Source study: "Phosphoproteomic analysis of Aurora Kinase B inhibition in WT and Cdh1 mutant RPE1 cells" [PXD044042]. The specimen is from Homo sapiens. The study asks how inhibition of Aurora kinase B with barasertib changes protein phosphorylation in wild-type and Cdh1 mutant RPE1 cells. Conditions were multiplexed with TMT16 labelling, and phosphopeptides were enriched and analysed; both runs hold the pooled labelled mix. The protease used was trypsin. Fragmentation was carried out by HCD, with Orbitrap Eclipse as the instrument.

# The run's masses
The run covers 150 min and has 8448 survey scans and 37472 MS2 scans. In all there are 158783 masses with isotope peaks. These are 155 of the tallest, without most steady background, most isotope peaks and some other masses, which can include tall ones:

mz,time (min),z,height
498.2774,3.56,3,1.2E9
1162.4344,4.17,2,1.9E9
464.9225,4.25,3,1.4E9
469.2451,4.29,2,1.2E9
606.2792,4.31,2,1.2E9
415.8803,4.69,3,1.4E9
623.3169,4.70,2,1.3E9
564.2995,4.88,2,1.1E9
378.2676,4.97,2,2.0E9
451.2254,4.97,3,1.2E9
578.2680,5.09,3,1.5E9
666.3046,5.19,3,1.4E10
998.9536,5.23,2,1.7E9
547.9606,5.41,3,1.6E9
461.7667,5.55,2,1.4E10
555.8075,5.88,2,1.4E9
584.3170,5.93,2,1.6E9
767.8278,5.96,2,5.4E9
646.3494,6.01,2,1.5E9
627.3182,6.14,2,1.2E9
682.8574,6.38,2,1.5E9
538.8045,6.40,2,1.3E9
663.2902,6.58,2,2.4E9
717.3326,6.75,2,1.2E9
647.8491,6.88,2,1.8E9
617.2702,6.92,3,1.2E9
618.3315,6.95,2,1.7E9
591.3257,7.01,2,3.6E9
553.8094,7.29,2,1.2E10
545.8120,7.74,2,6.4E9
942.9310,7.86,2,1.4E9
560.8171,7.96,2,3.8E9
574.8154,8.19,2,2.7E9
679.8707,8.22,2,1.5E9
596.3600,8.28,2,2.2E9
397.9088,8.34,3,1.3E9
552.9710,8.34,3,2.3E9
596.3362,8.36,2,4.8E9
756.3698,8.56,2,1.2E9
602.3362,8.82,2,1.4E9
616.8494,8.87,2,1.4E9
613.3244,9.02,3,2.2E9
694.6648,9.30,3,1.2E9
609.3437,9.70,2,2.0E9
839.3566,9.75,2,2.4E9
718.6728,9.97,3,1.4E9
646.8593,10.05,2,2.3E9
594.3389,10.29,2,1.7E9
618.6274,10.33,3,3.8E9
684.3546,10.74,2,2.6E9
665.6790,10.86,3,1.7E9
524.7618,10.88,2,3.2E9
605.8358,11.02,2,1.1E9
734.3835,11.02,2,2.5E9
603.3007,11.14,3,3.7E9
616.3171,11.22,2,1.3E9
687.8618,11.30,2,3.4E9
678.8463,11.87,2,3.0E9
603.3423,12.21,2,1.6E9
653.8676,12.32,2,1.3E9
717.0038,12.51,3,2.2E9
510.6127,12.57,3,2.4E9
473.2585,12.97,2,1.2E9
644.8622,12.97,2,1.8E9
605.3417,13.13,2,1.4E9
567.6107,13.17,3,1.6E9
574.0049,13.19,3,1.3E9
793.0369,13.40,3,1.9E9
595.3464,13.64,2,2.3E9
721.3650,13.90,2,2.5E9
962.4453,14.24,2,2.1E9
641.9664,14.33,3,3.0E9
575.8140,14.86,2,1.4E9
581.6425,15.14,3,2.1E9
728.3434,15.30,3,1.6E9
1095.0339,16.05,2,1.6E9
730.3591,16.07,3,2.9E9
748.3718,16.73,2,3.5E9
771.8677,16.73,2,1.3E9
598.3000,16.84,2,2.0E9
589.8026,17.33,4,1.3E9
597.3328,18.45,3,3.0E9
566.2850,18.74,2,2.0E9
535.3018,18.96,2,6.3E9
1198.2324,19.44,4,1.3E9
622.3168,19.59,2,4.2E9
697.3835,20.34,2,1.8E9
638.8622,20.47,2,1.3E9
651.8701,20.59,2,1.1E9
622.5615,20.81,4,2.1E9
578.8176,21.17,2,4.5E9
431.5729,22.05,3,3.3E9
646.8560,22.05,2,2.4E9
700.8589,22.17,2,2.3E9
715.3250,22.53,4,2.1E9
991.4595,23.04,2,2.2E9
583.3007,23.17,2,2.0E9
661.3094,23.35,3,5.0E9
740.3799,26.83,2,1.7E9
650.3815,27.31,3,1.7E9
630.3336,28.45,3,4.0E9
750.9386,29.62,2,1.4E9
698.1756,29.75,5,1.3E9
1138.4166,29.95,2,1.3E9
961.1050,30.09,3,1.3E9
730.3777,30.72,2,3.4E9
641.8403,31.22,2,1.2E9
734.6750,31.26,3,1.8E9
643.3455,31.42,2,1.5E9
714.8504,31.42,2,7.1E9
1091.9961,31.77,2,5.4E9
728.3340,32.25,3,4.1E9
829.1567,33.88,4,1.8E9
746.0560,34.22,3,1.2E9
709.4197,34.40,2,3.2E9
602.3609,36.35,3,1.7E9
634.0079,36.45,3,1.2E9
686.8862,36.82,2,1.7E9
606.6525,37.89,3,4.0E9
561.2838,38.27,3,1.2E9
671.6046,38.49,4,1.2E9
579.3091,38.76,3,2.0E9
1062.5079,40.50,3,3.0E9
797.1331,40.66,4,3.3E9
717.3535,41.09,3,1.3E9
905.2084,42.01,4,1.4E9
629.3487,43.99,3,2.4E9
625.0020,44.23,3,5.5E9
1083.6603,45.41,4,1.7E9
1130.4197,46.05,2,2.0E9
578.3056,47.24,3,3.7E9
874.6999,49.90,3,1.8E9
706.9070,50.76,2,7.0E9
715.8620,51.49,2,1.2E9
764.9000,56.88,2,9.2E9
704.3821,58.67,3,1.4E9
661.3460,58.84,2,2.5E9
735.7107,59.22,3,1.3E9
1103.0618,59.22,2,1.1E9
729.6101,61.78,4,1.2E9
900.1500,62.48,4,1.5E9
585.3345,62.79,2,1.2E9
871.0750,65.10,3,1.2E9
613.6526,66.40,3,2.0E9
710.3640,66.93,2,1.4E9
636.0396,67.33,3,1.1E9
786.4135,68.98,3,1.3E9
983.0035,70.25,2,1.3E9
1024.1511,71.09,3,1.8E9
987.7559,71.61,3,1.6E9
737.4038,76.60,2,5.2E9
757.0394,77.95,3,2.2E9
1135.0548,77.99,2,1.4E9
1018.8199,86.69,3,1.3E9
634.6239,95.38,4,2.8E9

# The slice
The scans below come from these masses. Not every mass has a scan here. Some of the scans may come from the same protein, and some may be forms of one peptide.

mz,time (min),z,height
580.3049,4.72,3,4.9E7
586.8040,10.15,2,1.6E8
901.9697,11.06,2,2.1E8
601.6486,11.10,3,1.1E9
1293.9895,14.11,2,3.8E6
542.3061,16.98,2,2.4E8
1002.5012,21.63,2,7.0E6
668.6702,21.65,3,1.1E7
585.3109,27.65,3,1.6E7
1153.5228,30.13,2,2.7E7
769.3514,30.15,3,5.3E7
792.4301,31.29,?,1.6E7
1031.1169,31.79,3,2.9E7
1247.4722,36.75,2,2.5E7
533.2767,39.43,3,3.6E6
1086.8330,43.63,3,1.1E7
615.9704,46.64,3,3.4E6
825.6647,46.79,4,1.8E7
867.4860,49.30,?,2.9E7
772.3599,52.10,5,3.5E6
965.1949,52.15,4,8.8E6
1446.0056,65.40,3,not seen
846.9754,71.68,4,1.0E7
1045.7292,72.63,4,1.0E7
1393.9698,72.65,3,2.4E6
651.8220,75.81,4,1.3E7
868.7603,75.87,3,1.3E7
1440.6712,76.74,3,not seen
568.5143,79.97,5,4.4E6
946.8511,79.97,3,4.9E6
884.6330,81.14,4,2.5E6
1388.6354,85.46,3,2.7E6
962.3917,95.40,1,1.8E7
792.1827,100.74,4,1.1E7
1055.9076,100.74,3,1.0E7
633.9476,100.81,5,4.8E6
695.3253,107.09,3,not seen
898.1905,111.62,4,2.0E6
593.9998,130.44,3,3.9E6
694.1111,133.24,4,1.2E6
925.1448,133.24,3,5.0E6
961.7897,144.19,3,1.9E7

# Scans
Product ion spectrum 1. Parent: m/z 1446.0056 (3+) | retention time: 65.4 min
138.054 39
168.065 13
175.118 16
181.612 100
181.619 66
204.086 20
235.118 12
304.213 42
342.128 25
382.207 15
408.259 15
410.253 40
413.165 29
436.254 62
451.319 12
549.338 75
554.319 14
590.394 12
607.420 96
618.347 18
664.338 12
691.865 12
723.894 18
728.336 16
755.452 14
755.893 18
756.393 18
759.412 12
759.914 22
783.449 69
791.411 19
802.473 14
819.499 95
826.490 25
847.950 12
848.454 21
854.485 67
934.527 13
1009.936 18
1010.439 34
What each peak is:
y2: 607.420
y4: 819.499
b2: 549.338
b4: 783.449
b5: 854.485
b1: 436.254
y2(2+): 304.213
y4(2+): 410.253
y15-98(2+) 13C: 1010.439
internal-PEDA: 413.165
internal-PED: 342.128
a5: 826.490
b13(2+) 13C: 848.454
b12(2+): 791.411
b11(2+) 13C: 756.393
b9(2+): 618.347
b11(2+): 755.893
y15-98(2+): 1009.936
y1: 175.118
a1: 408.259
internal-PGVQ: 382.207
a4: 755.452
b8(2+): 554.319
y4-17: 802.473
y5: 934.527
b10(2+): 691.865
internal-PH: 235.118
b13(2+): 847.950
y2-17: 590.394
Proposed peptide: [TMTpro]-MLPHAPGVQM[Oxidation]QAIPEDAIPEES[Phospho]GDEDEDDPDK[TMTpro]R (0.90)
Protein: Histone deacetylase 1 (HDAC1, Q13547)

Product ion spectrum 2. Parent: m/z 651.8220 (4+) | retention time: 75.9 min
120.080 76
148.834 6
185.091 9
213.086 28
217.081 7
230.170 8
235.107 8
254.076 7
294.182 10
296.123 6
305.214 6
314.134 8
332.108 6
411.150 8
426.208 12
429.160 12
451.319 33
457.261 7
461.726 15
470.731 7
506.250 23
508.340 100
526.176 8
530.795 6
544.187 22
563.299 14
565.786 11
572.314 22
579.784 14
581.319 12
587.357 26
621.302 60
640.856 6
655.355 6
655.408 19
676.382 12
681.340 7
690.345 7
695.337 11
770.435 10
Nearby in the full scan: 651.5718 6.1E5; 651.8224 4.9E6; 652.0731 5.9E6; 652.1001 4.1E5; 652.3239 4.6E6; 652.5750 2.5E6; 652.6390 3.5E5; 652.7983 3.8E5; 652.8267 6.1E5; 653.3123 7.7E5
What each peak is:
y2: 508.340
imm(F): 120.080
b9-18(2+): 621.302
y1: 451.319
internal-PD: 213.086
b3-98: 587.357
b7(2+): 506.250
internal-PDTDD: 544.187
y3: 655.408
b6-18(2+): 461.726
b8(2+): 579.784
internal-PDTD: 429.160
b9-98(2+): 581.319
b5-18(2+): 426.208
y4: 770.435
b3-98(2+): 294.182
internal-PS: 185.091
internal-PDT: 314.134
internal-DT: 217.081
b6(2+): 470.731
b7-98(2+): 457.261
internal-DTD: 332.108
internal-PDT-18: 296.123
b8-98(2+): 530.795
tag ion: 305.214
Proposed peptide: [TMTpro]-RGS[Phospho]PSAAFTFPDTDDFGK[TMTpro] (0.98)
Protein: Tetratricopeptide repeat protein 7A (TTC7A, Q9ULT0)

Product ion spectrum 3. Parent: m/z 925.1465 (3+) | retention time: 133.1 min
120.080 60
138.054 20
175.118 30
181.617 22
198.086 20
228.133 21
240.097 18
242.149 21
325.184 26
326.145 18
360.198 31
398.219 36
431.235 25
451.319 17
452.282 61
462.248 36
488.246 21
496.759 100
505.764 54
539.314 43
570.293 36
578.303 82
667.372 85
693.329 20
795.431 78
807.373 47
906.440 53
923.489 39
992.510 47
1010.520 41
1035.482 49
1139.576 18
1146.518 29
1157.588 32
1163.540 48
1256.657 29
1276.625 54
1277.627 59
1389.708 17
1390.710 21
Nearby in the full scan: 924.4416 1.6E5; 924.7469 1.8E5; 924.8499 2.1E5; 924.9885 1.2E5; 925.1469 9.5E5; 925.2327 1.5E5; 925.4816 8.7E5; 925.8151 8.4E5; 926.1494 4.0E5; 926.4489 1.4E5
What each peak is:
b3: 667.372
y5: 578.303
b4: 795.431
b1: 452.282
imm(F): 120.080
y11 13C: 1277.627
y11: 1276.625
y8: 906.440
y9: 1035.482
y10: 1163.540
b6-18: 992.510
y7: 807.373
b2: 539.314
b6: 1010.520
b5: 923.489
b7: 1157.588
y3: 360.198
y1: 175.118
b8: 1256.657
y10-17: 1146.518
y4: 431.235
internal-QI: 242.149
internal-VQ: 228.133
y12 13C: 1390.710
y6: 693.329
b7-18: 1139.576
y12: 1389.708
Proposed peptide: [TMTpro]-FSQQQSFVQILQEVNDFAGQR (0.99)
Protein: Cdc42-interacting protein 4 (TRIP10, Q15642)

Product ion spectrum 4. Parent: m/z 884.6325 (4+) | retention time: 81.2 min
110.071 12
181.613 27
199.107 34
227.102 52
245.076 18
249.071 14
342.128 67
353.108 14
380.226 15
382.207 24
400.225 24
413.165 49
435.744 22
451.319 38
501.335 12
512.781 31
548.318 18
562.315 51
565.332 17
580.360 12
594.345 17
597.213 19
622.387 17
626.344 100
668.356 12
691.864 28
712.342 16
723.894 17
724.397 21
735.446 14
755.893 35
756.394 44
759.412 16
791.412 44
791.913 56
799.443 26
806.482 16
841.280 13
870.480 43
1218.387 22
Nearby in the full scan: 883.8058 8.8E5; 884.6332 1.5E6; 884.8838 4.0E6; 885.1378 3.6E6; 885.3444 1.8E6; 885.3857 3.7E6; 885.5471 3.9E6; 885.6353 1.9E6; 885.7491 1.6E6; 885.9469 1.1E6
Against scan 1, this peptide measures about 800.49 Da lighter. Recurring here: scan 1's b10(2+), b11(2+) and b12(2+).
What each peak is:
b9(2+): 626.344
internal-PED: 342.128
b12(2+) 13C: 791.913
internal-PE: 227.102
b8(2+): 562.315
internal-PEDA: 413.165
b12(2+): 791.412
b11(2+) 13C: 756.394
b5: 870.480
b11(2+): 755.893
internal-PE-28: 199.107
b7(2+): 512.781
b10(2+): 691.864
b4: 799.443
b4(2+): 400.225
internal-PGVQ: 382.207
y11-98: 1218.387
b5(2+): 435.744
internal-ED: 245.076
b2: 565.332
b5-64: 806.482
y2: 249.071
b4-64: 735.446
imm(H): 110.071
b2-64: 501.335
Proposed peptide: [TMTpro]-M[Oxidation]LPHAPGVQMQAIPEDAIPEES[Phospho]GDEDEDD (0.90)
Protein: Histone deacetylase 1 (HDAC1, Q13547)

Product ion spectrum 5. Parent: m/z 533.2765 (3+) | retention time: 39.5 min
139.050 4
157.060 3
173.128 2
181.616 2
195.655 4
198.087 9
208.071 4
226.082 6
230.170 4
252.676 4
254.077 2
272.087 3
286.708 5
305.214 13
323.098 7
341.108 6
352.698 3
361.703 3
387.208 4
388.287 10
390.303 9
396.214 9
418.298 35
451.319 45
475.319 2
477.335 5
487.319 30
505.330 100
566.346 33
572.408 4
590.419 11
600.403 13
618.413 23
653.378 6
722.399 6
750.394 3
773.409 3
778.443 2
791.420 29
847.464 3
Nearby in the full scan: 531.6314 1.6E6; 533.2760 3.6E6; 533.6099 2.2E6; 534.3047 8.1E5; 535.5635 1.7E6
What each peak is:
b2: 505.330
y1: 451.319
b1: 418.298
y2: 566.346
b2-18: 487.319
b3: 618.413
b3-18: 600.403
tag ion: 305.214
a3: 590.419
a1: 390.303
y3: 653.378
y4-98: 722.399
a2: 477.335
b5-98: 847.464
y4-98(2+): 361.703
b4: 778.443
Proposed peptide: [TMTpro]-ISIC[Carbamidomethyl]S[Phospho]SDK[TMTpro] (0.95)
Protein: Histone deacetylase 1 (HDAC1, Q13547)

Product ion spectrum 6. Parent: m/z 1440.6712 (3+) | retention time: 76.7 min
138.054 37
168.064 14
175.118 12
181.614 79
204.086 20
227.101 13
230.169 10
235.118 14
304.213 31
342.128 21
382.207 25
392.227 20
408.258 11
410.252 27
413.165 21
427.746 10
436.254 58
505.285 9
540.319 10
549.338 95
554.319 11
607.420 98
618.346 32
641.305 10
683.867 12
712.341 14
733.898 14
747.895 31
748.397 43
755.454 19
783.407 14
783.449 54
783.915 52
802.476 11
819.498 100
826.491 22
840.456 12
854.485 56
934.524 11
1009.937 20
Relative to scan 1, this peptide measures about 16.00 Da lighter. Recurring here: that scan's b8(2+), b9(2+), y1, y2, y2(2+), y4, y4(2+) and y5. Moved by the same mass, divided by the ion's charge: scan 1's b10(2+) to 683.867, b11(2+) to 747.895, b12(2+) to 783.407.
What each peak is:
y4: 819.498
y2: 607.420
b2: 549.338
b1: 436.254
b5: 854.485
b4: 783.449
b11(2+) 13C: 748.397
b9(2+): 618.346
y2(2+): 304.213
b11(2+): 747.895
y4(2+): 410.252
internal-PGVQ: 382.207
a5: 826.491
internal-PED: 342.128
internal-PEDA: 413.165
y15-98(2+): 1009.937
b4(2+): 392.227
a4: 755.454
internal-PH: 235.118
b12(2+): 783.407
internal-PE: 227.101
y1: 175.118
b10(2+): 683.867
a1: 408.258
y4-17: 802.476
y5: 934.524
b8(2+): 554.319
b5(2+): 427.746
internal-PGVQMQ: 641.305
Proposed peptide: [TMTpro]-MLPHAPGVQMQAIPEDAIPEES[Phospho]GDEDEDDPDK[TMTpro]R (0.90)
Protein: Histone deacetylase 1 (HDAC1, Q13547)

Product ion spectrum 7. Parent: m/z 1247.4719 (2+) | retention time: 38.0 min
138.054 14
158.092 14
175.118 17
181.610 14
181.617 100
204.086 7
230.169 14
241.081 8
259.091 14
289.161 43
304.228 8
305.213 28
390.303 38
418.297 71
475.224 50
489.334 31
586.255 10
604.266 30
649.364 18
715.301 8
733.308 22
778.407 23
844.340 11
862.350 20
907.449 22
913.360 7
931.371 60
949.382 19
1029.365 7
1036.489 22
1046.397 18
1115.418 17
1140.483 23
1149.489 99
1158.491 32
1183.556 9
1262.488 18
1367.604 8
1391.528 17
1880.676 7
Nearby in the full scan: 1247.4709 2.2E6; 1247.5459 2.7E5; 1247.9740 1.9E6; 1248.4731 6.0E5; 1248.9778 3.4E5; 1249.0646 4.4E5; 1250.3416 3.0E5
What each peak is:
b1: 418.297
y9-98: 931.371
y5: 475.224
y3: 289.161
a1: 390.303
b2: 489.334
y6: 604.266
tag ion: 305.213
b4: 778.407
b6: 1036.489
y7: 733.308
b5: 907.449
y8: 862.350
y10-98: 1046.397
b3: 649.364
y1: 175.118
internal-EE: 259.091
y1-17: 158.092
y8-18: 844.340
y6-18: 586.255
b7: 1183.556
y7-18: 715.301
b9-98: 1367.604
internal-EE-18: 241.081
Proposed peptide: [TMTpro]-IAC[Carbamidomethyl]EEEFS[Phospho]DS[Phospho]EEEGEGGR (0.99)
Protein: Histone deacetylase 1 (HDAC1, Q13547)

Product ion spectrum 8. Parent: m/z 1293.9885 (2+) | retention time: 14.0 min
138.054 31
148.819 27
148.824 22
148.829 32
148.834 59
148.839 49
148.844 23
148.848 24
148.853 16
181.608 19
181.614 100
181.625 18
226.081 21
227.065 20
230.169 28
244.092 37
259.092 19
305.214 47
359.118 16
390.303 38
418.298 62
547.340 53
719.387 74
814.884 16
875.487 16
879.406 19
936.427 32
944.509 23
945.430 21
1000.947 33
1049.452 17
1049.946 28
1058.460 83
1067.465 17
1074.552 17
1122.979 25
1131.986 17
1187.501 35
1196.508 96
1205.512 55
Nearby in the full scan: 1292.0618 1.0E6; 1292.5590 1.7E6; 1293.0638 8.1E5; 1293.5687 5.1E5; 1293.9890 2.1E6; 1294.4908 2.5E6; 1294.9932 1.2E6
What each peak is:
b4: 719.387
b1: 418.298
b2: 547.340
tag ion: 305.214
a1: 390.303
b16-98(2+) 13C: 1049.946
b6-98: 944.509
y2-18: 259.092
b16-98(2+): 1049.452
internal-NED: 359.118
b5: 875.487
Proposed peptide: [TMTpro]-LEGDRS[Phospho]EGS[Phospho]GQENENEDEE (0.90)
Protein: DDB1- and CUL4-associated factor 6 (DCAF6, Q58WW2)

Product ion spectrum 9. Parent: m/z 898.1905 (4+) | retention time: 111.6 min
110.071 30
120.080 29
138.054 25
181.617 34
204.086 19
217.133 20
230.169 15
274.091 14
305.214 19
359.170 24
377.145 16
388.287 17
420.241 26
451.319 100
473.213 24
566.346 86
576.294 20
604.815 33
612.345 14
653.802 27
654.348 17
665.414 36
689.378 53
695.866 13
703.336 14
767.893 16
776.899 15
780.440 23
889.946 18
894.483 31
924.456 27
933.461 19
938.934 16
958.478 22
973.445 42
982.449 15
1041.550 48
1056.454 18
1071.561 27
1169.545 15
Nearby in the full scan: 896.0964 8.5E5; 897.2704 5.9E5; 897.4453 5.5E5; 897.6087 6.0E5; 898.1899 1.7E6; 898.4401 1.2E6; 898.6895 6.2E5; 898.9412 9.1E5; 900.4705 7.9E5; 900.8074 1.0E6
What each peak is:
y1: 451.319
y2: 566.346
b4-98: 689.378
y6: 1041.550
b16-18(2+): 973.445
y3: 665.414
b9-98(2+): 604.815
y5: 894.483
imm(H): 110.071
imm(F): 120.080
b8-98: 1071.561
b9(2+): 653.802
b1: 420.241
internal-PFN: 359.170
internal-PFNN: 473.213
y4: 780.440
b7-98: 958.478
b3-98: 576.294
b16-98(2+): 933.461
tag ion: 305.214
b15-98(2+): 889.946
b7: 1056.454
b10-98(2+): 654.348
b15(2+): 938.934
internal-FND: 377.145
b8: 1169.545
b16(2+): 982.449
b13-98(2+): 776.899
b10(2+): 703.336
Proposed peptide: [TMTpro]-DSS[Phospho]LPGDLHVTSGPESPFNNIFNDVDK[TMTpro] (0.70); alternatively [TMTpro]-DS[Phospho]SLPGDLHVTSGPESPFNNIFNDVDK[TMTpro] (0.30)
Protein: Serine/threonine-protein kinase LMTK2 (LMTK2, Q8IWU2)

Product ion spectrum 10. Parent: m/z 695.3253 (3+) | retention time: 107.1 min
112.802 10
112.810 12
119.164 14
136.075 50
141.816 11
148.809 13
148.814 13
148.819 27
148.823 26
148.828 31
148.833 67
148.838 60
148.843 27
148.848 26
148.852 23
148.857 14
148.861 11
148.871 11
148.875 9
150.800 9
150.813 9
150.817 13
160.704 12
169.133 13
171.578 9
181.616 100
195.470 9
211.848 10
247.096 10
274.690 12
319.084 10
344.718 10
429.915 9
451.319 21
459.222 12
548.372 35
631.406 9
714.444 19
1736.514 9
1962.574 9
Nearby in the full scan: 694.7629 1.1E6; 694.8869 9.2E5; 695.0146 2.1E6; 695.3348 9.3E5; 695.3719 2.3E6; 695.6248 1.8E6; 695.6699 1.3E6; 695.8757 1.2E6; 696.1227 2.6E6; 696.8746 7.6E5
What each peak is:
y2: 548.372
y1: 451.319
y2(2+): 274.690
Proposed peptide: [TMTpro]-GLGGS[Phospho]DGEPASGS[Phospho]PK[TMTpro] (0.30); alternatively [TMTpro]-GLGGSDGEPAS[Phospho]GS[Phospho]PK[TMTpro] (0.15); alternatively [TMTpro]-GLGGS[Phospho]DGEPAS[Phospho]GSPK[TMTpro] (0.15); alternatively something unlisted (0.40)
Protein: Pecanex-like protein 3 (PCNX3, Q9H6A9), if the peptide is right

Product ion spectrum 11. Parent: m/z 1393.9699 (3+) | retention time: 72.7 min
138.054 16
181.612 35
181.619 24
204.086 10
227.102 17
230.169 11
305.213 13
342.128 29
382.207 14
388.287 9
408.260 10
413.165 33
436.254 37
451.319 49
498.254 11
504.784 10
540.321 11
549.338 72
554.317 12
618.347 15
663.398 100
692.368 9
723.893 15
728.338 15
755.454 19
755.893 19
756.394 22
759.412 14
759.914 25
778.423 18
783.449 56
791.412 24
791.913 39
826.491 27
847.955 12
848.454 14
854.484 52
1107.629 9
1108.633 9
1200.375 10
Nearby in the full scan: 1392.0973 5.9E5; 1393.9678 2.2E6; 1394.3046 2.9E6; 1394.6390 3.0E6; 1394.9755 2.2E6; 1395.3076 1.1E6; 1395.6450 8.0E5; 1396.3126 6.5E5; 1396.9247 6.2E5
Compared with scan 1, this peptide measures about 156.11 Da lighter. Shared peaks include scan 1's b2, b4, b5, b8(2+), b9(2+), b11(2+), b12(2+) and b13(2+). Shifted by that mass: that scan's y2 to 451.319 (y1 here), y4 to 663.398 (y3 here), y5 to 778.423 (y4 here).
What each peak is:
y3: 663.398
b2: 549.338
b4: 783.449
b5: 854.484
y1: 451.319
b12(2+) 13C: 791.913
b1: 436.254
internal-PEDA: 413.165
internal-PED: 342.128
a5: 826.491
b12(2+): 791.412
b11(2+) 13C: 756.394
a4: 755.454
b11(2+): 755.893
y4: 778.423
internal-PE: 227.102
b9(2+): 618.347
b13(2+) 13C: 848.454
internal-PGVQ: 382.207
tag ion: 305.213
b13(2+): 847.955
b8(2+): 554.317
a1: 408.260
b7(2+): 504.784
b8 13C: 1108.633
b8: 1107.629
Proposed peptide: [TMTpro]-MLPHAPGVQM[Oxidation]QAIPEDAIPEES[Phospho]GDEDEDDPDK[TMTpro] (0.90)
Protein: Histone deacetylase 1 (HDAC1, Q13547)

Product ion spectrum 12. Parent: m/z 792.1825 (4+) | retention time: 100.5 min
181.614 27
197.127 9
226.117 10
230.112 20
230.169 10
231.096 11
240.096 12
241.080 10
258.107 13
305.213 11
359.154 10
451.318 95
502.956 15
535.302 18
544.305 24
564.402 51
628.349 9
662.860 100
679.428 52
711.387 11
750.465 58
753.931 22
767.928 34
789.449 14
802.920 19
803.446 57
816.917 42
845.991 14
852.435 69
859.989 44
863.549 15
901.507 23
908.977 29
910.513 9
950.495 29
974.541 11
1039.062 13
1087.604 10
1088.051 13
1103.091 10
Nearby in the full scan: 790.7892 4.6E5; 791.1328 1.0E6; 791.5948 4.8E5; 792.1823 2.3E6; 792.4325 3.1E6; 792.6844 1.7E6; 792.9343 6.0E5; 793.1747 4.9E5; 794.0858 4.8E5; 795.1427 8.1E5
What each peak is:
b10-98(2+): 662.860
y1: 451.318
b13(2+): 852.435
y4: 750.465
b13-98(2+): 803.446
y3: 679.428
y2: 564.402
b14-98(2+): 859.989
b12(2+): 816.917
b12-98(2+): 767.928
b14(2+): 908.977
b15-18(2+): 950.495
b7(2+): 544.305
internal-TQ: 230.112
b2: 535.302
y5: 863.549
b17-98(2+): 1039.062
b17(2+): 1088.051
internal-QE: 258.107
internal-QE-18: 240.096
b16-98(2+): 974.541
b11-98(2+): 711.387
tag ion: 305.213
b7: 1087.604
internal-TQE: 359.154
b18-98(2+): 1103.091
b15-98(2+): 910.513
b9(2+): 628.349
Proposed peptide: [TMTpro]-TEPEGLRPAS[Phospho]PLALTQEQLADLK[TMTpro] (0.99)
Protein: Isoform 2 of Zinc finger protein GLI2 (GLI2, P10070-2)

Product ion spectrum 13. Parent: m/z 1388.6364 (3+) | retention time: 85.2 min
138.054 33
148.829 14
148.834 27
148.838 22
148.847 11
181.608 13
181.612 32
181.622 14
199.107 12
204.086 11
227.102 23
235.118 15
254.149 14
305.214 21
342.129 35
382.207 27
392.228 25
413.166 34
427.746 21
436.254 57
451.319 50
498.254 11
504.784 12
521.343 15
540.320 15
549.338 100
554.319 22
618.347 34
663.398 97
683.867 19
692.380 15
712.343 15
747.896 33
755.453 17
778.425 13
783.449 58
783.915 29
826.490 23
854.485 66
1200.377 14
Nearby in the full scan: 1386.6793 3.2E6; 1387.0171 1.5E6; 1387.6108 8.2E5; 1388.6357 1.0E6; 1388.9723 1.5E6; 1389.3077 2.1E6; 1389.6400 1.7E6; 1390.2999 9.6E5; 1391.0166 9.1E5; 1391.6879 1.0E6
Compared with scan 11, this peptide measures about 16.00 Da lighter. Recurring here: scan 11's b4, b5, b7(2+), b8(2+), b9(2+), y1, y3 and y4. Shifted by that mass, divided by the ion's charge: that scan's b11(2+) to 747.896.
What each peak is:
b2: 549.338
y3: 663.398
b5: 854.485
b4: 783.449
b1: 436.254
y1: 451.319
internal-PED: 342.129
internal-PEDA: 413.166
b9(2+): 618.347
b11(2+): 747.896
internal-PGVQ: 382.207
b4(2+): 392.228
internal-PE: 227.102
a5: 826.490
b8(2+): 554.319
b5(2+): 427.746
tag ion: 305.214
b10(2+): 683.867
a4: 755.453
internal-PH: 235.118
a2: 521.343
internal-PGV: 254.149
y4: 778.425
b7(2+): 504.784
internal-PE-28: 199.107
Proposed peptide: [TMTpro]-MLPHAPGVQMQAIPEDAIPEES[Phospho]GDEDEDDPDK[TMTpro] (0.90)
Protein: Histone deacetylase 1 (HDAC1, Q13547)

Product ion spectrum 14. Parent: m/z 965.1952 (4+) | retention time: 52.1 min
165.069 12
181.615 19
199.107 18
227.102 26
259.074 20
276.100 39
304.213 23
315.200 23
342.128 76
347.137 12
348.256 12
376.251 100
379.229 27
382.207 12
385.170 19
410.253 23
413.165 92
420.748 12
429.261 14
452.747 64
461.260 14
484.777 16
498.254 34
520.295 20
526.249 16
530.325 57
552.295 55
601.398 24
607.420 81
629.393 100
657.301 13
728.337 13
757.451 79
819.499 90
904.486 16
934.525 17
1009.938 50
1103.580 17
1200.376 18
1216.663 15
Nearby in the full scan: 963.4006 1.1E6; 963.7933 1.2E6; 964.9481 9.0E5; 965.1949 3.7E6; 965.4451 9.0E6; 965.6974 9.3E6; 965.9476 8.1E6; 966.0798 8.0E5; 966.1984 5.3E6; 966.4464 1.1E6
Against scan 1, this peptide measures about 478.24 Da lighter. Recurring here: scan 1's y2, y2(2+), y4, y4(2+) and y5. Moved by the same mass: scan 1's b5 to 376.251 (b1 here).
What each peak is:
b1: 376.251
b4: 629.393
internal-PEDA: 413.165
y4: 819.499
y2: 607.420
b5: 757.451
internal-PED: 342.128
b3: 530.325
y15-98(2+): 1009.938
internal-QM[Oxidation]: 276.100
internal-PE: 227.102
a4: 601.398
y2(2+): 304.213
y4(2+): 410.253
internal-PE-28: 199.107
b8: 1103.580
y5: 934.525
internal-PEDAI: 526.249
b6: 904.486
b9: 1216.663
internal-PGVQM[Oxidation]Q: 657.301
a1: 348.256
internal-PGVQ: 382.207
internal-M[Oxidation]QA: 347.137
Proposed peptide: [TMTpro]-APGVQM[Oxidation]QAIPEDAIPEES[Phospho]GDEDEDDPDK[TMTpro]R (0.90)
Protein: Histone deacetylase 1 (HDAC1, Q13547)

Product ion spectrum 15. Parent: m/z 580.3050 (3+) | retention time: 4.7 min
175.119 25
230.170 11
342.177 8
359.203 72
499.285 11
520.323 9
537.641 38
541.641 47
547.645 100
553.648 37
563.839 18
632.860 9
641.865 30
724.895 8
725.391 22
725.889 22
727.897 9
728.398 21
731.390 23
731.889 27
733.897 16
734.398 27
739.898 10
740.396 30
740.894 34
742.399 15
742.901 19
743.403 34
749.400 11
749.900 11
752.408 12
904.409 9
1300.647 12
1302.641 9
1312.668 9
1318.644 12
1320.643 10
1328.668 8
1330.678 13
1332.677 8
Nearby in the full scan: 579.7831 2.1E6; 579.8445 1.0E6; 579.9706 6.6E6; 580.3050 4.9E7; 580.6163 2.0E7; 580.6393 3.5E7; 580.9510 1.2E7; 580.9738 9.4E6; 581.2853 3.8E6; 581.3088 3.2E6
What each peak is:
parent-98(3+): 547.645
y3: 359.203
b8-98(2+): 641.865
b10-98(2+) 13C: 734.398
y1: 175.119
b6(2+): 563.839
b10-98(2+): 733.897
b5(2+): 520.323
y10-98: 904.409
y3-17: 342.177
Proposed peptide: [TMTpro]-K[TMTpro]GGSTSSS[Phospho]PSR (0.85); alternatively [TMTpro]-K[TMTpro]GGSTSS[Phospho]SPSR (0.10)
Protein: Delta(14)-sterol reductase LBR (LBR, Q14739)

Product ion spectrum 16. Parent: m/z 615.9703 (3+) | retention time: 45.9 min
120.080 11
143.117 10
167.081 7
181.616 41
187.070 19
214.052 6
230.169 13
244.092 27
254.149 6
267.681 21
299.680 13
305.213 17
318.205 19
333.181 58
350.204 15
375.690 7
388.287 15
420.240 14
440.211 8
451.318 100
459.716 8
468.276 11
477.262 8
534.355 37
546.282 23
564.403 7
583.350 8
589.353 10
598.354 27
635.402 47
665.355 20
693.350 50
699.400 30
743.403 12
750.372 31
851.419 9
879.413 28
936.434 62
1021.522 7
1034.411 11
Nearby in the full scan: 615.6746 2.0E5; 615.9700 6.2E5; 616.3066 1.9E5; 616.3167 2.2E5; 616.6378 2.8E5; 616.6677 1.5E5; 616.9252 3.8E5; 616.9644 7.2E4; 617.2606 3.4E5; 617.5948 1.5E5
What each peak is:
y1: 451.318
b7-98: 936.434
b4-98: 693.350
y3-64: 635.402
y2-64: 534.355
b5-98: 750.372
y3: 699.400
b6-98: 879.413
internal-GEG: 244.092
y2: 598.354
b3-98: 546.282
y2-64(2+): 267.681
internal-GE: 187.070
y3-64(2+): 318.205
tag ion: 305.213
y3(2+): 350.204
b1: 420.240
y2(2+): 299.680
imm(F): 120.080
b7: 1034.411
b2: 477.262
Proposed peptide: [TMTpro]-DGS[Phospho]FGEGLTM[Oxidation]K[TMTpro] (0.99)
Protein: Tetratricopeptide repeat protein 7A (TTC7A, Q9ULT0)

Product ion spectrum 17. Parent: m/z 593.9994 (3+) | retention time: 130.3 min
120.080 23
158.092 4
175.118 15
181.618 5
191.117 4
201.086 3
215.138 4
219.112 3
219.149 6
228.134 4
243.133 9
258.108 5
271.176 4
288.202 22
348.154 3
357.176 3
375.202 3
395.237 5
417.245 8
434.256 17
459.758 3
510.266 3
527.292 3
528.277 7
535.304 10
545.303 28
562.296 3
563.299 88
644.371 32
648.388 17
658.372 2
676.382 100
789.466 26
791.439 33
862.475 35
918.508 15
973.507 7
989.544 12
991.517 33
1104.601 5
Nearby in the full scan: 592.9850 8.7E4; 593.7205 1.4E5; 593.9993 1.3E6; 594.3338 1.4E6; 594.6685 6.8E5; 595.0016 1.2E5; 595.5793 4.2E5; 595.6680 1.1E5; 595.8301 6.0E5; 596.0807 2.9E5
What each peak is:
b3: 676.382
b2: 563.299
y7: 862.475
y6: 791.439
y8: 991.517
y5: 644.371
y4: 545.303
b4: 789.466
imm(F): 120.080
y2: 288.202
a3: 648.388
b1: 434.256
y1: 175.118
b5: 918.508
b6: 989.544
a2: 535.304
internal-EI: 243.133
y3: 417.245
y8-18: 973.507
y4-17: 528.277
y9: 1104.601
internal-QE: 258.108
y2-17: 271.176
internal-AF-28: 191.117
internal-VQ: 228.134
internal-EI-28: 215.138
y1-17: 158.092
internal-AF: 219.112
internal-VQE: 357.176
y4-18: 527.292
internal-EA: 201.086
internal-EAF: 348.154
internal-FVQ: 375.202
b3-18: 658.372
Proposed peptide: [TMTpro]-EEIIEAFVQELR (0.99)
Protein: Vasodilator-stimulated phosphoprotein (VASP, P50552)

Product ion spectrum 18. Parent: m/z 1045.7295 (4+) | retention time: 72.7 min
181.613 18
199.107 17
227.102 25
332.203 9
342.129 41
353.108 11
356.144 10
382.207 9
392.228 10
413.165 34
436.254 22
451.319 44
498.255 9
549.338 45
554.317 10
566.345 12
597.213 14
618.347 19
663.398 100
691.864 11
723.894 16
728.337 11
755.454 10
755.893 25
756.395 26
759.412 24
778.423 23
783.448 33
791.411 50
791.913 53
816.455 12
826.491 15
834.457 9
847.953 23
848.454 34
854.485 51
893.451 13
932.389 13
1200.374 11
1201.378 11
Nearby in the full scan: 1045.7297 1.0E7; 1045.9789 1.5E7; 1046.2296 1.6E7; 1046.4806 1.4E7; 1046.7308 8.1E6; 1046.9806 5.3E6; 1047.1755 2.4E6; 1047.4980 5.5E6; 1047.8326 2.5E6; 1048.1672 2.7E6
The same neutral mass as scan 11, at another charge and at about the same time. Shared peaks include scan 11's b8(2+), b9(2+), b11(2+), b12(2+), b13(2+), y1, y3 and y4.
What each peak is:
y3: 663.398
b12(2+) 13C: 791.913
b5: 854.485
b12(2+): 791.411
b2: 549.338
y1: 451.319
internal-PED: 342.129
b13(2+) 13C: 848.454
internal-PEDA: 413.165
b4: 783.448
b11(2+) 13C: 756.395
internal-PE: 227.102
b11(2+): 755.893
y4: 778.423
b13(2+): 847.953
b1: 436.254
b9(2+): 618.347
internal-PE-28: 199.107
a5: 826.491
y5: 893.451
y2: 566.345
b10(2+): 691.864
b8(2+): 554.317
b4(2+): 392.228
internal-PEE: 356.144
a4: 755.454
internal-PGVQ: 382.207
y3(2+): 332.203
Proposed peptide: [TMTpro]-MLPHAPGVQM[Oxidation]QAIPEDAIPEES[Phospho]GDEDEDDPDK[TMTpro] (0.90)
Protein: Histone deacetylase 1 (HDAC1, Q13547)

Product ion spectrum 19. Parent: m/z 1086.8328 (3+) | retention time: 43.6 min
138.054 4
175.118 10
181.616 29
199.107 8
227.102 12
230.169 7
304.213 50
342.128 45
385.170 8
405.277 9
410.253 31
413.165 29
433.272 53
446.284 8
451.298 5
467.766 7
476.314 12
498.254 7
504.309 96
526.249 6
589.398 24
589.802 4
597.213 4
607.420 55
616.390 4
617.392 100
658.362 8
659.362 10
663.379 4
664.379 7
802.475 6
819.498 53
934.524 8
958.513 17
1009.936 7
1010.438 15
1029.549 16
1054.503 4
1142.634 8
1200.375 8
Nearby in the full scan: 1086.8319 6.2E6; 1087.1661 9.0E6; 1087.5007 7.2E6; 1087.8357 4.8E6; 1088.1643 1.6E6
Against scan 6, this peptide measures about 1061.52 Da lighter. The peaks in common include that scan's y1, y2, y2(2+), y4, y4(2+) and y5.
What each peak is:
b3: 617.392
b2: 504.309
y2: 607.420
b1: 433.272
y4: 819.498
y2(2+): 304.213
internal-PED: 342.128
y4(2+): 410.253
internal-PEDA: 413.165
a3: 589.398
b6: 958.513
b7: 1029.549
y15-98(2+) 13C: 1010.438
internal-PE: 227.102
a2: 476.314
y1: 175.118
a1: 405.277
internal-PE-28: 199.107
b8: 1142.634
y5: 934.524
y15-98(2+): 1009.936
y5(2+): 467.766
internal-PEDAI: 526.249
y4-17: 802.475
y7(2+): 589.802
Proposed peptide: [TMTpro]-QAIPEDAIPEES[Phospho]GDEDEDDPDK[TMTpro]R (0.99)
Protein: Histone deacetylase 1 (HDAC1, Q13547)

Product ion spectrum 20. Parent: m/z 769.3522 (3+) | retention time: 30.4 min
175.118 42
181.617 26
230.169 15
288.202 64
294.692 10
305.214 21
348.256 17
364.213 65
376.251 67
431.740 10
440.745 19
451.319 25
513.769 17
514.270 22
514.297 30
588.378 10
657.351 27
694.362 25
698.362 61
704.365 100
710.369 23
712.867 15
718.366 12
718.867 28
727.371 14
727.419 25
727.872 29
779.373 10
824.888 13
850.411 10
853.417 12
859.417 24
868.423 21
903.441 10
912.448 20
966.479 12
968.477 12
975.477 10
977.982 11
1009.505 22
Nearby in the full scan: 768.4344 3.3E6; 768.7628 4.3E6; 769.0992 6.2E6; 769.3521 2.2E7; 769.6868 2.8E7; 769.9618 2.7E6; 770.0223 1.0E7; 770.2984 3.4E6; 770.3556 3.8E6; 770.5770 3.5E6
What each peak is:
b1: 376.251
y6(2+): 364.213
y2: 288.202
y1: 175.118
y4: 514.297
b4-98: 657.351
y6: 727.419
y9-17: 1009.505
tag ion: 305.214
y8-17: 912.448
a1: 348.256
y9(2+): 513.769
y14-98(2+): 727.371
Proposed peptide: [TMTpro]-APS[Phospho]DSS[Phospho]LGTPSDGRPELR (0.35); alternatively [TMTpro]-APS[Phospho]DSSLGT[Phospho]PSDGRPELR (0.30); alternatively [TMTpro]-APS[Phospho]DS[Phospho]SLGTPSDGRPELR (0.25); alternatively something unlisted (0.10)
Protein: Cdc42-interacting protein 4 (TRIP10, Q15642)

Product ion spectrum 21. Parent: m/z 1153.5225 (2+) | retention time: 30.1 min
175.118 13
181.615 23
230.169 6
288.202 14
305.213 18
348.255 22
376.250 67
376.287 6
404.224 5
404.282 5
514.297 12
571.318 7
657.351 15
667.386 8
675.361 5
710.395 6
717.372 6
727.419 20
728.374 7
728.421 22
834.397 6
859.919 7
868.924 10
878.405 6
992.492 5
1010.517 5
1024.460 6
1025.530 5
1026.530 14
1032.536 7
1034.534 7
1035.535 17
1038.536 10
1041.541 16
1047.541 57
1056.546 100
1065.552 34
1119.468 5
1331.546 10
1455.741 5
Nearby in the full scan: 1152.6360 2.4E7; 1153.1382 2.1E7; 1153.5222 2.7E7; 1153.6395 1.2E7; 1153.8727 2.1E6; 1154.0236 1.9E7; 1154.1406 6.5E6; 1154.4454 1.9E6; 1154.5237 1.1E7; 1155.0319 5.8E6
What each peak is:
b1: 376.250
a1: 348.255
y6: 727.419
tag ion: 305.213
b4-18: 657.351
y2: 288.202
y9: 1026.530
y1: 175.118
y4: 514.297
b7-18: 1024.460
y6-17: 710.395
b4: 675.361
Proposed peptide: [TMTpro]-APSDS[Phospho]SLGT[Phospho]PSDGRPELR (0.60); alternatively [TMTpro]-APSDSS[Phospho]LGT[Phospho]PSDGRPELR (0.10); alternatively [TMTpro]-APSDS[Phospho]S[Phospho]LGTPSDGRPELR (0.05); alternatively [TMTpro]-APS[Phospho]DSSLGT[Phospho]PSDGRPELR (0.05); alternatively something unlisted (0.20)
Protein: Cdc42-interacting protein 4 (TRIP10, Q15642), if the peptide is right

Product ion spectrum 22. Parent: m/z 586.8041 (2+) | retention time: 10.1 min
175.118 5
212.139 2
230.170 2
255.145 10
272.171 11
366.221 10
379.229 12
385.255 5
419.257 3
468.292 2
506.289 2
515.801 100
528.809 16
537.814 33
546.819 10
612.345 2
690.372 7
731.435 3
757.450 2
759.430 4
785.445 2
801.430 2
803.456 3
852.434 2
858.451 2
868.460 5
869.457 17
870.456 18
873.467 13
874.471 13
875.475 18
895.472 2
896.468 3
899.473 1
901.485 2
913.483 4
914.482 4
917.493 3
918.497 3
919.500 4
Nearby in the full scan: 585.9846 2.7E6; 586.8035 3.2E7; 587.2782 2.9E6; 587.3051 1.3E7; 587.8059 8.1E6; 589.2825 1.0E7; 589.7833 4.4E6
What each peak is:
parent-98(2+): 537.814
y2: 272.171
y2-17: 255.145
b4-98: 690.372
y3: 385.255
y1: 175.118
b1: 419.257
b5-98: 803.456
b2: 506.289
y4-98: 468.292
Proposed peptide: [TMTpro]-NSTT[Phospho]LPR (0.75); alternatively [TMTpro]-NST[Phospho]TLPR (0.20)
Protein: Vasodilator-stimulated phosphoprotein (VASP, P50552)

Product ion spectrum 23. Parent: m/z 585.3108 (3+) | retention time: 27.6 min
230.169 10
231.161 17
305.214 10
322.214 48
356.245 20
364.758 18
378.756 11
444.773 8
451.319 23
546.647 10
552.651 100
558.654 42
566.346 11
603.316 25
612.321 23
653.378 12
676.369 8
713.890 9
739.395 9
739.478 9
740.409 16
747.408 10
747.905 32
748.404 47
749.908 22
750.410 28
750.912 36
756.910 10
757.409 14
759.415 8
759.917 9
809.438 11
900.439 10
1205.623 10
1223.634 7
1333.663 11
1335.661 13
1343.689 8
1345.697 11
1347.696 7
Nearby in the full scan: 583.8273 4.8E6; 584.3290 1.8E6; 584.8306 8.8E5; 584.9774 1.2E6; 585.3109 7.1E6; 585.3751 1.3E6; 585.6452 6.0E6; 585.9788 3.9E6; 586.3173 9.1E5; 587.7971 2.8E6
Against scan 5, this peptide measures about 156.10 Da heavier. The peaks in common include scan 5's y1, y2 and y3.
What each peak is:
parent-98(3+): 552.651
b3-98(2+): 322.214
b8-98(2+): 603.316
y1: 451.319
b1(2+): 231.161
y4: 740.409
y3: 653.378
b4-98(2+): 378.756
y2: 566.346
y5: 900.439
tag ion: 305.214
b8-98: 1205.623
Proposed peptide: [TMTpro]-RIS[Phospho]IC[Carbamidomethyl]SSDK[TMTpro] (0.99)
Protein: Histone deacetylase 1 (HDAC1, Q13547)

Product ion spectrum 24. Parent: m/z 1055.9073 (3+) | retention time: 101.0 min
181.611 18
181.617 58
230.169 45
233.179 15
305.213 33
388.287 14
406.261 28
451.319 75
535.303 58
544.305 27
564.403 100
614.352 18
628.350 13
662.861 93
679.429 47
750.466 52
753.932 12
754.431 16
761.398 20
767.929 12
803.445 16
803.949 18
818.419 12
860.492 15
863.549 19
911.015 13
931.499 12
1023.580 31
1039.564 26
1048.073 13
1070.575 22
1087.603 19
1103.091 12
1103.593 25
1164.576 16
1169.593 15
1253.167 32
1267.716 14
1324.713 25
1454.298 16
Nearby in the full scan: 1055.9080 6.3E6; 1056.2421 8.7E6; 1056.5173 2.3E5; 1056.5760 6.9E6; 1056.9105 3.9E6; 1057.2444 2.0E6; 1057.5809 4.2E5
The same neutral mass as scan 12, in a different charge state and at about the same time. Recurring here: that scan's b7, b7(2+), b9(2+), y1, y2, y3, y4 and y5.
What each peak is:
y2: 564.403
b10-98(2+): 662.861
y1: 451.319
b2: 535.303
y4: 750.466
y3: 679.429
tag ion: 305.213
b1: 406.261
b7(2+): 544.305
b10-98: 1324.713
b18-98(2+) 13C: 1103.593
b7-17: 1070.575
b4: 761.398
y5: 863.549
b7: 1087.603
b13-98(2+) 13C: 803.949
b13-98(2+): 803.445
b9(2+): 628.350
b12-98(2+): 767.929
b6: 931.499
b18-98(2+): 1103.091
b5: 818.419
Proposed peptide: [TMTpro]-TEPEGLRPAS[Phospho]PLALTQEQLADLK[TMTpro] (0.99)
Protein: Isoform 2 of Zinc finger protein GLI2 (GLI2, P10070-2)

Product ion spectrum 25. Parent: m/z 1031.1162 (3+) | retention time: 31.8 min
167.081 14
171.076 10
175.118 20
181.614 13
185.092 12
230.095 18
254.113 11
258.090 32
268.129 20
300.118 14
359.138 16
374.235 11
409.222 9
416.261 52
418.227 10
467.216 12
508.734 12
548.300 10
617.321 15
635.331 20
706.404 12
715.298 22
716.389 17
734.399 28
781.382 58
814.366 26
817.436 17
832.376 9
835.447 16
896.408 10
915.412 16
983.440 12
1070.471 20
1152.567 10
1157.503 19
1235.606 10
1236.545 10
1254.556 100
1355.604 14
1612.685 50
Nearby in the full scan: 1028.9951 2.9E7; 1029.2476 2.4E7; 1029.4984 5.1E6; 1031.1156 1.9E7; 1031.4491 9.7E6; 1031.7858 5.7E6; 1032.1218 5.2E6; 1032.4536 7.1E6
What each peak is:
y11: 1254.556
y6: 781.382
y3: 416.261
y14: 1612.685
internal-PC[Carbamidomethyl]: 258.090
b5-98: 734.399
b5-18: 814.366
b4-18: 715.298
b4-98: 635.331
y9: 1070.471
y1: 175.118
y10: 1157.503
internal-PC[Carbamidomethyl]-28: 230.095
internal-PC[Carbamidomethyl]T: 359.138
b6-18: 915.412
b6-98: 835.447
internal-PS-18: 167.081
y12: 1355.604
internal-PS: 185.092
y8: 983.440
b9-98: 1152.567
y7: 896.408
b3-98: 548.300
y11-18: 1236.545
b5: 832.376
Proposed peptide: [TMTpro]-S[Phospho]SSSVTTSETQPC[Carbamidomethyl]TPSSSDYSDLQR (0.50); alternatively [TMTpro]-SS[Phospho]SSVTTSETQPC[Carbamidomethyl]TPSSSDYSDLQR (0.25); alternatively [TMTpro]-SSS[Phospho]SVTTSETQPC[Carbamidomethyl]TPSSSDYSDLQR (0.20)
Protein: Vasodilator-stimulated phosphoprotein (VASP, P50552)

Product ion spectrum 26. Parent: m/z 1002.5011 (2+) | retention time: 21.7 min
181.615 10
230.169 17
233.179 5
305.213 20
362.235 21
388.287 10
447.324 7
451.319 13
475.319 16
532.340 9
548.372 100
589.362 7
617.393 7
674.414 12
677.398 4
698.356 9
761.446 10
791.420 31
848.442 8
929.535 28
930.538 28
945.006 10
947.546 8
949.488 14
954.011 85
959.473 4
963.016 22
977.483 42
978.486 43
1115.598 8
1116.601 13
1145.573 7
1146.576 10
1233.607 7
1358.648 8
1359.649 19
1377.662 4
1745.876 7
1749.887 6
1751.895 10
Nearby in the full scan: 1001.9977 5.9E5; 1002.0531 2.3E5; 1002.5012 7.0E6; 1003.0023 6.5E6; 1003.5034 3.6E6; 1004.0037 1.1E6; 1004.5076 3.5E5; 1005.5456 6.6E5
What each peak is:
y2: 548.372
b8 13C: 978.486
b8: 977.483
b6: 791.420
y7-98 13C: 930.538
y7-98: 929.535
b1: 362.235
tag ion: 305.213
b2: 475.319
a8: 949.488
y1: 451.319
y4-98: 674.414
y5-98: 761.446
b3: 532.340
y9-98: 1115.598
b7: 848.442
b13-98: 1358.648
a2: 447.324
y3-98: 617.393
b4: 589.362
b10: 1145.573
b8-18: 959.473
Proposed peptide: [TMTpro]-GLGGSDGEPASGS[Phospho]PK[TMTpro] (0.99)
Protein: Pecanex-like protein 3 (PCNX3, Q9H6A9)

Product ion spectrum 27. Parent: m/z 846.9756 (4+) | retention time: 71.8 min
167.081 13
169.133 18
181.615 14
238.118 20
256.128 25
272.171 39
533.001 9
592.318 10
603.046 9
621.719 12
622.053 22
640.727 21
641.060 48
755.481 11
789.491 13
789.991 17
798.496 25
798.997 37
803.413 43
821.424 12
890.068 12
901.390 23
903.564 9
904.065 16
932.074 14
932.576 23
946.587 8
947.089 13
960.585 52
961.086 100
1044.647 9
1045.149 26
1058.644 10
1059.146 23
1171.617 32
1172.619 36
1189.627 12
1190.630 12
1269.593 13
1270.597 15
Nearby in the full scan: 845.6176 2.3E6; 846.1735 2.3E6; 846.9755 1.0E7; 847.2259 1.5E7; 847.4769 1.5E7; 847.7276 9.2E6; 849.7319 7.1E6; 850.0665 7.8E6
What each peak is:
b13(2+) 13C: 961.086
b13(2+): 960.585
b13(3+) 13C: 641.060
y8-98: 803.413
y2: 272.171
b9(2+) 13C: 798.997
y12-98 13C: 1172.619
y12-98: 1171.617
b9(2+): 798.496
internal-PSA: 256.128
b12(2+) 13C: 932.576
b15(2+) 13C: 1059.146
y8: 901.390
b12(3+) 13C: 622.053
b13(3+): 640.727
internal-PSA-18: 238.118
b9-18(2+) 13C: 789.991
b11(2+) 13C: 904.065
y12 13C: 1270.597
b12(2+): 932.074
y12: 1269.593
b9-18(2+): 789.491
b12(3+): 621.719
b15(2+): 1058.644
y6-98: 592.318
b11(2+): 903.564
Proposed peptide: [TMTpro]-NK[TMTpro]PRPPPLSPLGGPVPSALPNGPPS[Phospho]PR (0.90)
Protein: Cdc42-interacting protein 4 (TRIP10, Q15642)

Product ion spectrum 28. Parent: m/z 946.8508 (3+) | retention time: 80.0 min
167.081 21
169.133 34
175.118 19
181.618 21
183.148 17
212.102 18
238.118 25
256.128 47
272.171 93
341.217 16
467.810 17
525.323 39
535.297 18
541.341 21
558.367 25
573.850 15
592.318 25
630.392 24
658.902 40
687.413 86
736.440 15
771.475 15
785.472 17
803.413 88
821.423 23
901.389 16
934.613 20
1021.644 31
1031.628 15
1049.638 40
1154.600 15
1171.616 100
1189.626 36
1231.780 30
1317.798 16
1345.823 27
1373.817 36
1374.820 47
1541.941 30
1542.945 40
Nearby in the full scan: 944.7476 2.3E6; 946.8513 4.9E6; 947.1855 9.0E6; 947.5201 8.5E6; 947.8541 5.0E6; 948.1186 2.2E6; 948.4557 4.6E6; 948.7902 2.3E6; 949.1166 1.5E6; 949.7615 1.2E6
Against scan 27, the neutral mass is about 546.34 Da lighter. Shared peaks include scan 27's y2 and y8. Moved by the same mass, divided by the ion's charge: that scan's b9(2+) to 525.323 (b7(2+) here), b11(2+) to 630.392 (b9(2+) here), b12(2+) to 658.902 (b10(2+) here), b13(2+) to 687.413 (b11(2+) here), b15(2+) to 785.472 (b13(2+) here).
What each peak is:
y12-98: 1171.616
y2: 272.171
y8-98: 803.413
b11(2+): 687.413
internal-PSA: 256.128
b11 13C: 1374.820
b7: 1049.638
b10(2+): 658.902
b7(2+): 525.323
b11: 1373.817
a7: 1021.644
a11: 1345.823
b2: 558.367
internal-PSA-18: 238.118
y6-98: 592.318
b9(2+): 630.392
b2-17: 541.341
y1: 175.118
y5-98: 535.297
internal-PN: 212.102
b13(2+): 785.472
y8: 901.389
b8(2+): 573.850
b7-18: 1031.628
Proposed peptide: [TMTpro]-PRPPPLSPLGGPVPSALPNGPPS[Phospho]PR (0.99)
Protein: Cdc42-interacting protein 4 (TRIP10, Q15642)

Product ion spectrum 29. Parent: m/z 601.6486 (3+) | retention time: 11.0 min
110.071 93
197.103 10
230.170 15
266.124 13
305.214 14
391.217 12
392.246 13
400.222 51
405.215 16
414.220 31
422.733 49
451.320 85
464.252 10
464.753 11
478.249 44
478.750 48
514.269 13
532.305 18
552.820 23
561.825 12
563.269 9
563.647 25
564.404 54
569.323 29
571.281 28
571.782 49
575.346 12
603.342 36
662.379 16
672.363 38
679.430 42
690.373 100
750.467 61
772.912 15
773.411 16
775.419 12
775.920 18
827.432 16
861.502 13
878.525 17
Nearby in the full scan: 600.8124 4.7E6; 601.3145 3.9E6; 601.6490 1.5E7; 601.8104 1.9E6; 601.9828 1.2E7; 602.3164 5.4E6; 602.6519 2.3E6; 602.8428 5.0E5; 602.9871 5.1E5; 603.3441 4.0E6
What each peak is:
b5-98: 690.373
imm(H): 110.071
y1: 451.320
y4: 750.467
y2: 564.404
b7-98(2+) 13C: 478.750
b7-98(2+): 478.249
y3: 679.430
b4-98: 603.342
b6-98(2+): 414.220
b9-98(2+): 571.281
b3-98: 532.305
y5: 878.525
b6-98: 827.432
tag ion: 305.214
b1: 392.246
internal-HQ: 266.124
y5-17: 861.502
Proposed peptide: [TMTpro]-SAS[Phospho]ASHQADIK[TMTpro] (0.90); alternatively [TMTpro]-SASAS[Phospho]HQADIK[TMTpro] (0.05)
Protein: Delta(14)-sterol reductase LBR (LBR, Q14739)

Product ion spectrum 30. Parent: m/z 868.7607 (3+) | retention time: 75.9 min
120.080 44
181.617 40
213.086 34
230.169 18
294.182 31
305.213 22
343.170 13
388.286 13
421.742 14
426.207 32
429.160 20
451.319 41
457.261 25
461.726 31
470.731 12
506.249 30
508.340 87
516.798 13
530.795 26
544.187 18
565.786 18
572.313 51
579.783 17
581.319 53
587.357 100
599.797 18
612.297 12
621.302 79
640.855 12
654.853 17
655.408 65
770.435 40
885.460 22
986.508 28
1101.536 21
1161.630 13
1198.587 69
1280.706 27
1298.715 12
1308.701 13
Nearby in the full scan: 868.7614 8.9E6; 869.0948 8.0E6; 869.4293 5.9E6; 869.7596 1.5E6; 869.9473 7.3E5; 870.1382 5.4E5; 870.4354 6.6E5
The same neutral mass as scan 2, in a different charge state and at about the same time. The peaks in common include scan 2's b6(2+), b7(2+), b8(2+), y1, y2, y3 and y4.
What each peak is:
b3-98: 587.357
y2: 508.340
b9-18(2+): 621.302
y8: 1198.587
y3: 655.408
b9-98(2+): 581.319
imm(F): 120.080
y1: 451.319
y4: 770.435
internal-PD: 213.086
b5-18(2+): 426.207
b6-18(2+): 461.726
b3-98(2+): 294.182
b7(2+): 506.249
y6: 986.508
b8-98(2+): 530.795
b7-98(2+): 457.261
y5: 885.460
tag ion: 305.213
y7: 1101.536
internal-PDTD: 429.160
y8(2+): 599.797
internal-PDTDD: 544.187
b10-98(2+): 654.853
b8(2+): 579.783
b6-98(2+): 421.742
b9-98: 1161.630
b3(2+): 343.170
b10-98: 1308.701
b6(2+): 470.731
Proposed peptide: [TMTpro]-RGS[Phospho]PSAAFTFPDTDDFGK[TMTpro] (0.99)
Protein: Tetratricopeptide repeat protein 7A (TTC7A, Q9ULT0)

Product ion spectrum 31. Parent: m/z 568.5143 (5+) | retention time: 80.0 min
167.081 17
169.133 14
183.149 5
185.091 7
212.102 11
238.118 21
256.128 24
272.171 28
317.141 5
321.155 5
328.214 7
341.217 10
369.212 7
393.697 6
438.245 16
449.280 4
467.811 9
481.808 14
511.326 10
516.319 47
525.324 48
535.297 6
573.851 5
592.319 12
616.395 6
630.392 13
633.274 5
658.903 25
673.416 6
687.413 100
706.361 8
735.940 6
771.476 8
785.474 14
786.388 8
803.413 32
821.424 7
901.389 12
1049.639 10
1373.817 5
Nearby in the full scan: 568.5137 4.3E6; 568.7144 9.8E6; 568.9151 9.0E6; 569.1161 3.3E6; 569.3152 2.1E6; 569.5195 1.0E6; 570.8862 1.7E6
Same neutral mass as scan 28, at another charge and at about the same time. Recurring here: that scan's b8(2+), b9(2+), b10(2+), b11, b11(2+), b13(2+), y2 and y8.
What each peak is:
b11(2+): 687.413
b7(2+): 525.324
b7-18(2+): 516.319
y8-98: 803.413
y2: 272.171
b10(2+): 658.903
internal-PSA: 256.128
internal-PSA-18: 238.118
internal-SP-18: 167.081
y4-98: 438.245
b13(2+): 785.474
b6(2+): 481.808
b9(2+): 630.392
y6-98: 592.319
y8: 901.389
internal-PN: 212.102
b7: 1049.639
y7-98: 706.361
internal-PSAL: 369.212
internal-SP: 185.091
b3(2+): 328.214
y5-98: 535.297
b12(2+): 735.940
y5(2+): 317.141
b11: 1373.817
b8(2+): 573.851
y5: 633.274
Proposed peptide: [TMTpro]-PRPPPLSPLGGPVPSALPNGPPS[Phospho]PR (0.99)
Protein: Cdc42-interacting protein 4 (TRIP10, Q15642)

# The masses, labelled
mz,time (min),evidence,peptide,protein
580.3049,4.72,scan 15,[TMTpro]-K[TMTpro]GGSTSSS[Phospho]PSR (site uncertain),LBR
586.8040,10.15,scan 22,[TMTpro]-NSTT[Phospho]LPR (site uncertain),VASP
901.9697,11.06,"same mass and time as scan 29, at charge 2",[TMTpro]-SAS[Phospho]ASHQADIK[TMTpro] (site uncertain),LBR
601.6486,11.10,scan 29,[TMTpro]-SAS[Phospho]ASHQADIK[TMTpro] (site uncertain),LBR
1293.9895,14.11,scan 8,[TMTpro]-LEGDRS[Phospho]EGS[Phospho]GQENENEDEE,DCAF6
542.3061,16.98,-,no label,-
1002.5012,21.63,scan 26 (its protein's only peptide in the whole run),[TMTpro]-GLGGSDGEPASGS[Phospho]PK[TMTpro],PCNX3 (rests on one peptide)
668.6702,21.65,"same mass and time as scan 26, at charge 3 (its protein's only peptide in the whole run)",[TMTpro]-GLGGSDGEPASGS[Phospho]PK[TMTpro],PCNX3 (rests on one peptide)
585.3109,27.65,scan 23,[TMTpro]-RIS[Phospho]IC[Carbamidomethyl]SSDK[TMTpro],HDAC1
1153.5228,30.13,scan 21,[TMTpro]-APSDS[Phospho]SLGT[Phospho]PSDGRPELR (uncertain),"TRIP10, if the peptide is right"
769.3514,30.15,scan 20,[TMTpro]-APS[Phospho]DSS[Phospho]LGTPSDGRPELR (site uncertain),TRIP10
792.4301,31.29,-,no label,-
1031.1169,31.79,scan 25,[TMTpro]-S[Phospho]SSSVTTSETQPC[Carbamidomethyl]TPSSSDYSDLQR (site uncertain),VASP
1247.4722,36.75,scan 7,[TMTpro]-IAC[Carbamidomethyl]EEEFS[Phospho]DS[Phospho]EEEGEGGR,HDAC1
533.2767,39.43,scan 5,[TMTpro]-ISIC[Carbamidomethyl]S[Phospho]SDK[TMTpro],HDAC1
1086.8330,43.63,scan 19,[TMTpro]-QAIPEDAIPEES[Phospho]GDEDEDDPDK[TMTpro]R,HDAC1
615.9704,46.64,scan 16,[TMTpro]-DGS[Phospho]FGEGLTM[Oxidation]K[TMTpro],TTC7A
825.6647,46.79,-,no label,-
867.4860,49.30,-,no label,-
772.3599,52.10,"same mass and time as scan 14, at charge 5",[TMTpro]-APGVQM[Oxidation]QAIPEDAIPEES[Phospho]GDEDEDDPDK[TMTpro]R,HDAC1
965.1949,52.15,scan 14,[TMTpro]-APGVQM[Oxidation]QAIPEDAIPEES[Phospho]GDEDEDDPDK[TMTpro]R,HDAC1
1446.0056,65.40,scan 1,[TMTpro]-MLPHAPGVQM[Oxidation]QAIPEDAIPEES[Phospho]GDEDEDDPDK[TMTpro]R,HDAC1
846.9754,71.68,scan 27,[TMTpro]-NK[TMTpro]PRPPPLSPLGGPVPSALPNGPPS[Phospho]PR,TRIP10
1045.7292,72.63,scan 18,[TMTpro]-MLPHAPGVQM[Oxidation]QAIPEDAIPEES[Phospho]GDEDEDDPDK[TMTpro],HDAC1
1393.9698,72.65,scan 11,[TMTpro]-MLPHAPGVQM[Oxidation]QAIPEDAIPEES[Phospho]GDEDEDDPDK[TMTpro],HDAC1
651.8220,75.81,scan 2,[TMTpro]-RGS[Phospho]PSAAFTFPDTDDFGK[TMTpro],TTC7A
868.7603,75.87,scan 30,[TMTpro]-RGS[Phospho]PSAAFTFPDTDDFGK[TMTpro],TTC7A
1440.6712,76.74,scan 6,[TMTpro]-MLPHAPGVQMQAIPEDAIPEES[Phospho]GDEDEDDPDK[TMTpro]R,HDAC1
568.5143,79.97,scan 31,[TMTpro]-PRPPPLSPLGGPVPSALPNGPPS[Phospho]PR,TRIP10
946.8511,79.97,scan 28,[TMTpro]-PRPPPLSPLGGPVPSALPNGPPS[Phospho]PR,TRIP10
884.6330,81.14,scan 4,[TMTpro]-M[Oxidation]LPHAPGVQMQAIPEDAIPEES[Phospho]GDEDEDD,HDAC1
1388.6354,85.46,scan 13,[TMTpro]-MLPHAPGVQMQAIPEDAIPEES[Phospho]GDEDEDDPDK[TMTpro],HDAC1
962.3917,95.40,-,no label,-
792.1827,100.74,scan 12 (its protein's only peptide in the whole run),[TMTpro]-TEPEGLRPAS[Phospho]PLALTQEQLADLK[TMTpro],GLI2 (rests on one peptide)
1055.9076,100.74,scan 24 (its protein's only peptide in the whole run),[TMTpro]-TEPEGLRPAS[Phospho]PLALTQEQLADLK[TMTpro],GLI2 (rests on one peptide)
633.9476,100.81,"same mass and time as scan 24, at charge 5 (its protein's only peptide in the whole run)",[TMTpro]-TEPEGLRPAS[Phospho]PLALTQEQLADLK[TMTpro],GLI2 (rests on one peptide)
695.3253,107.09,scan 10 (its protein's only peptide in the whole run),[TMTpro]-GLGGS[Phospho]DGEPASGS[Phospho]PK[TMTpro] (only a guess),"PCNX3, if the peptide is right (rests on one peptide)"
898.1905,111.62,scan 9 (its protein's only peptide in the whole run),[TMTpro]-DSS[Phospho]LPGDLHVTSGPESPFNNIFNDVDK[TMTpro] (site uncertain),LMTK2 (rests on one peptide)
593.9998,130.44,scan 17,[TMTpro]-EEIIEAFVQELR,VASP
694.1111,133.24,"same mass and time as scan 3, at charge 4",[TMTpro]-FSQQQSFVQILQEVNDFAGQR,TRIP10
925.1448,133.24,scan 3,[TMTpro]-FSQQQSFVQILQEVNDFAGQR,TRIP10
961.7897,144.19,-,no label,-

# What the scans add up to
- Scans 1, 4, 5, 6, 7, 11, 13, 14, 18, 19 and 23: 8 peptides of Histone deacetylase 1 (HDAC1, Q13547). These scans cover residues 372-412 and 414-431 of its 482 residues.
- Scans 2, 16 and 30: 2 peptides of Tetratricopeptide repeat protein 7A (TTC7A, Q9ULT0). These scans cover residues 49-66 and 645-655 of its 858 residues.
- Scans 3, 20, 27, 28 and 31: 4 peptides of Cdc42-interacting protein 4 (TRIP10, Q15642). These scans cover residues 67-87, 294-311 and 327-353 of its 601 residues. Scan 21 may belong here too.
- Scans 15 and 29: 2 peptides of Delta(14)-sterol reductase LBR (LBR, Q14739). These scans cover residues 64-74 and 97-107 of its 615 residues.
- Scans 17, 22 and 25: 3 peptides of Vasodilator-stimulated phosphoprotein (VASP, P50552). These scans cover residues 313-319, 322-346 and 364-375 of its 380 residues.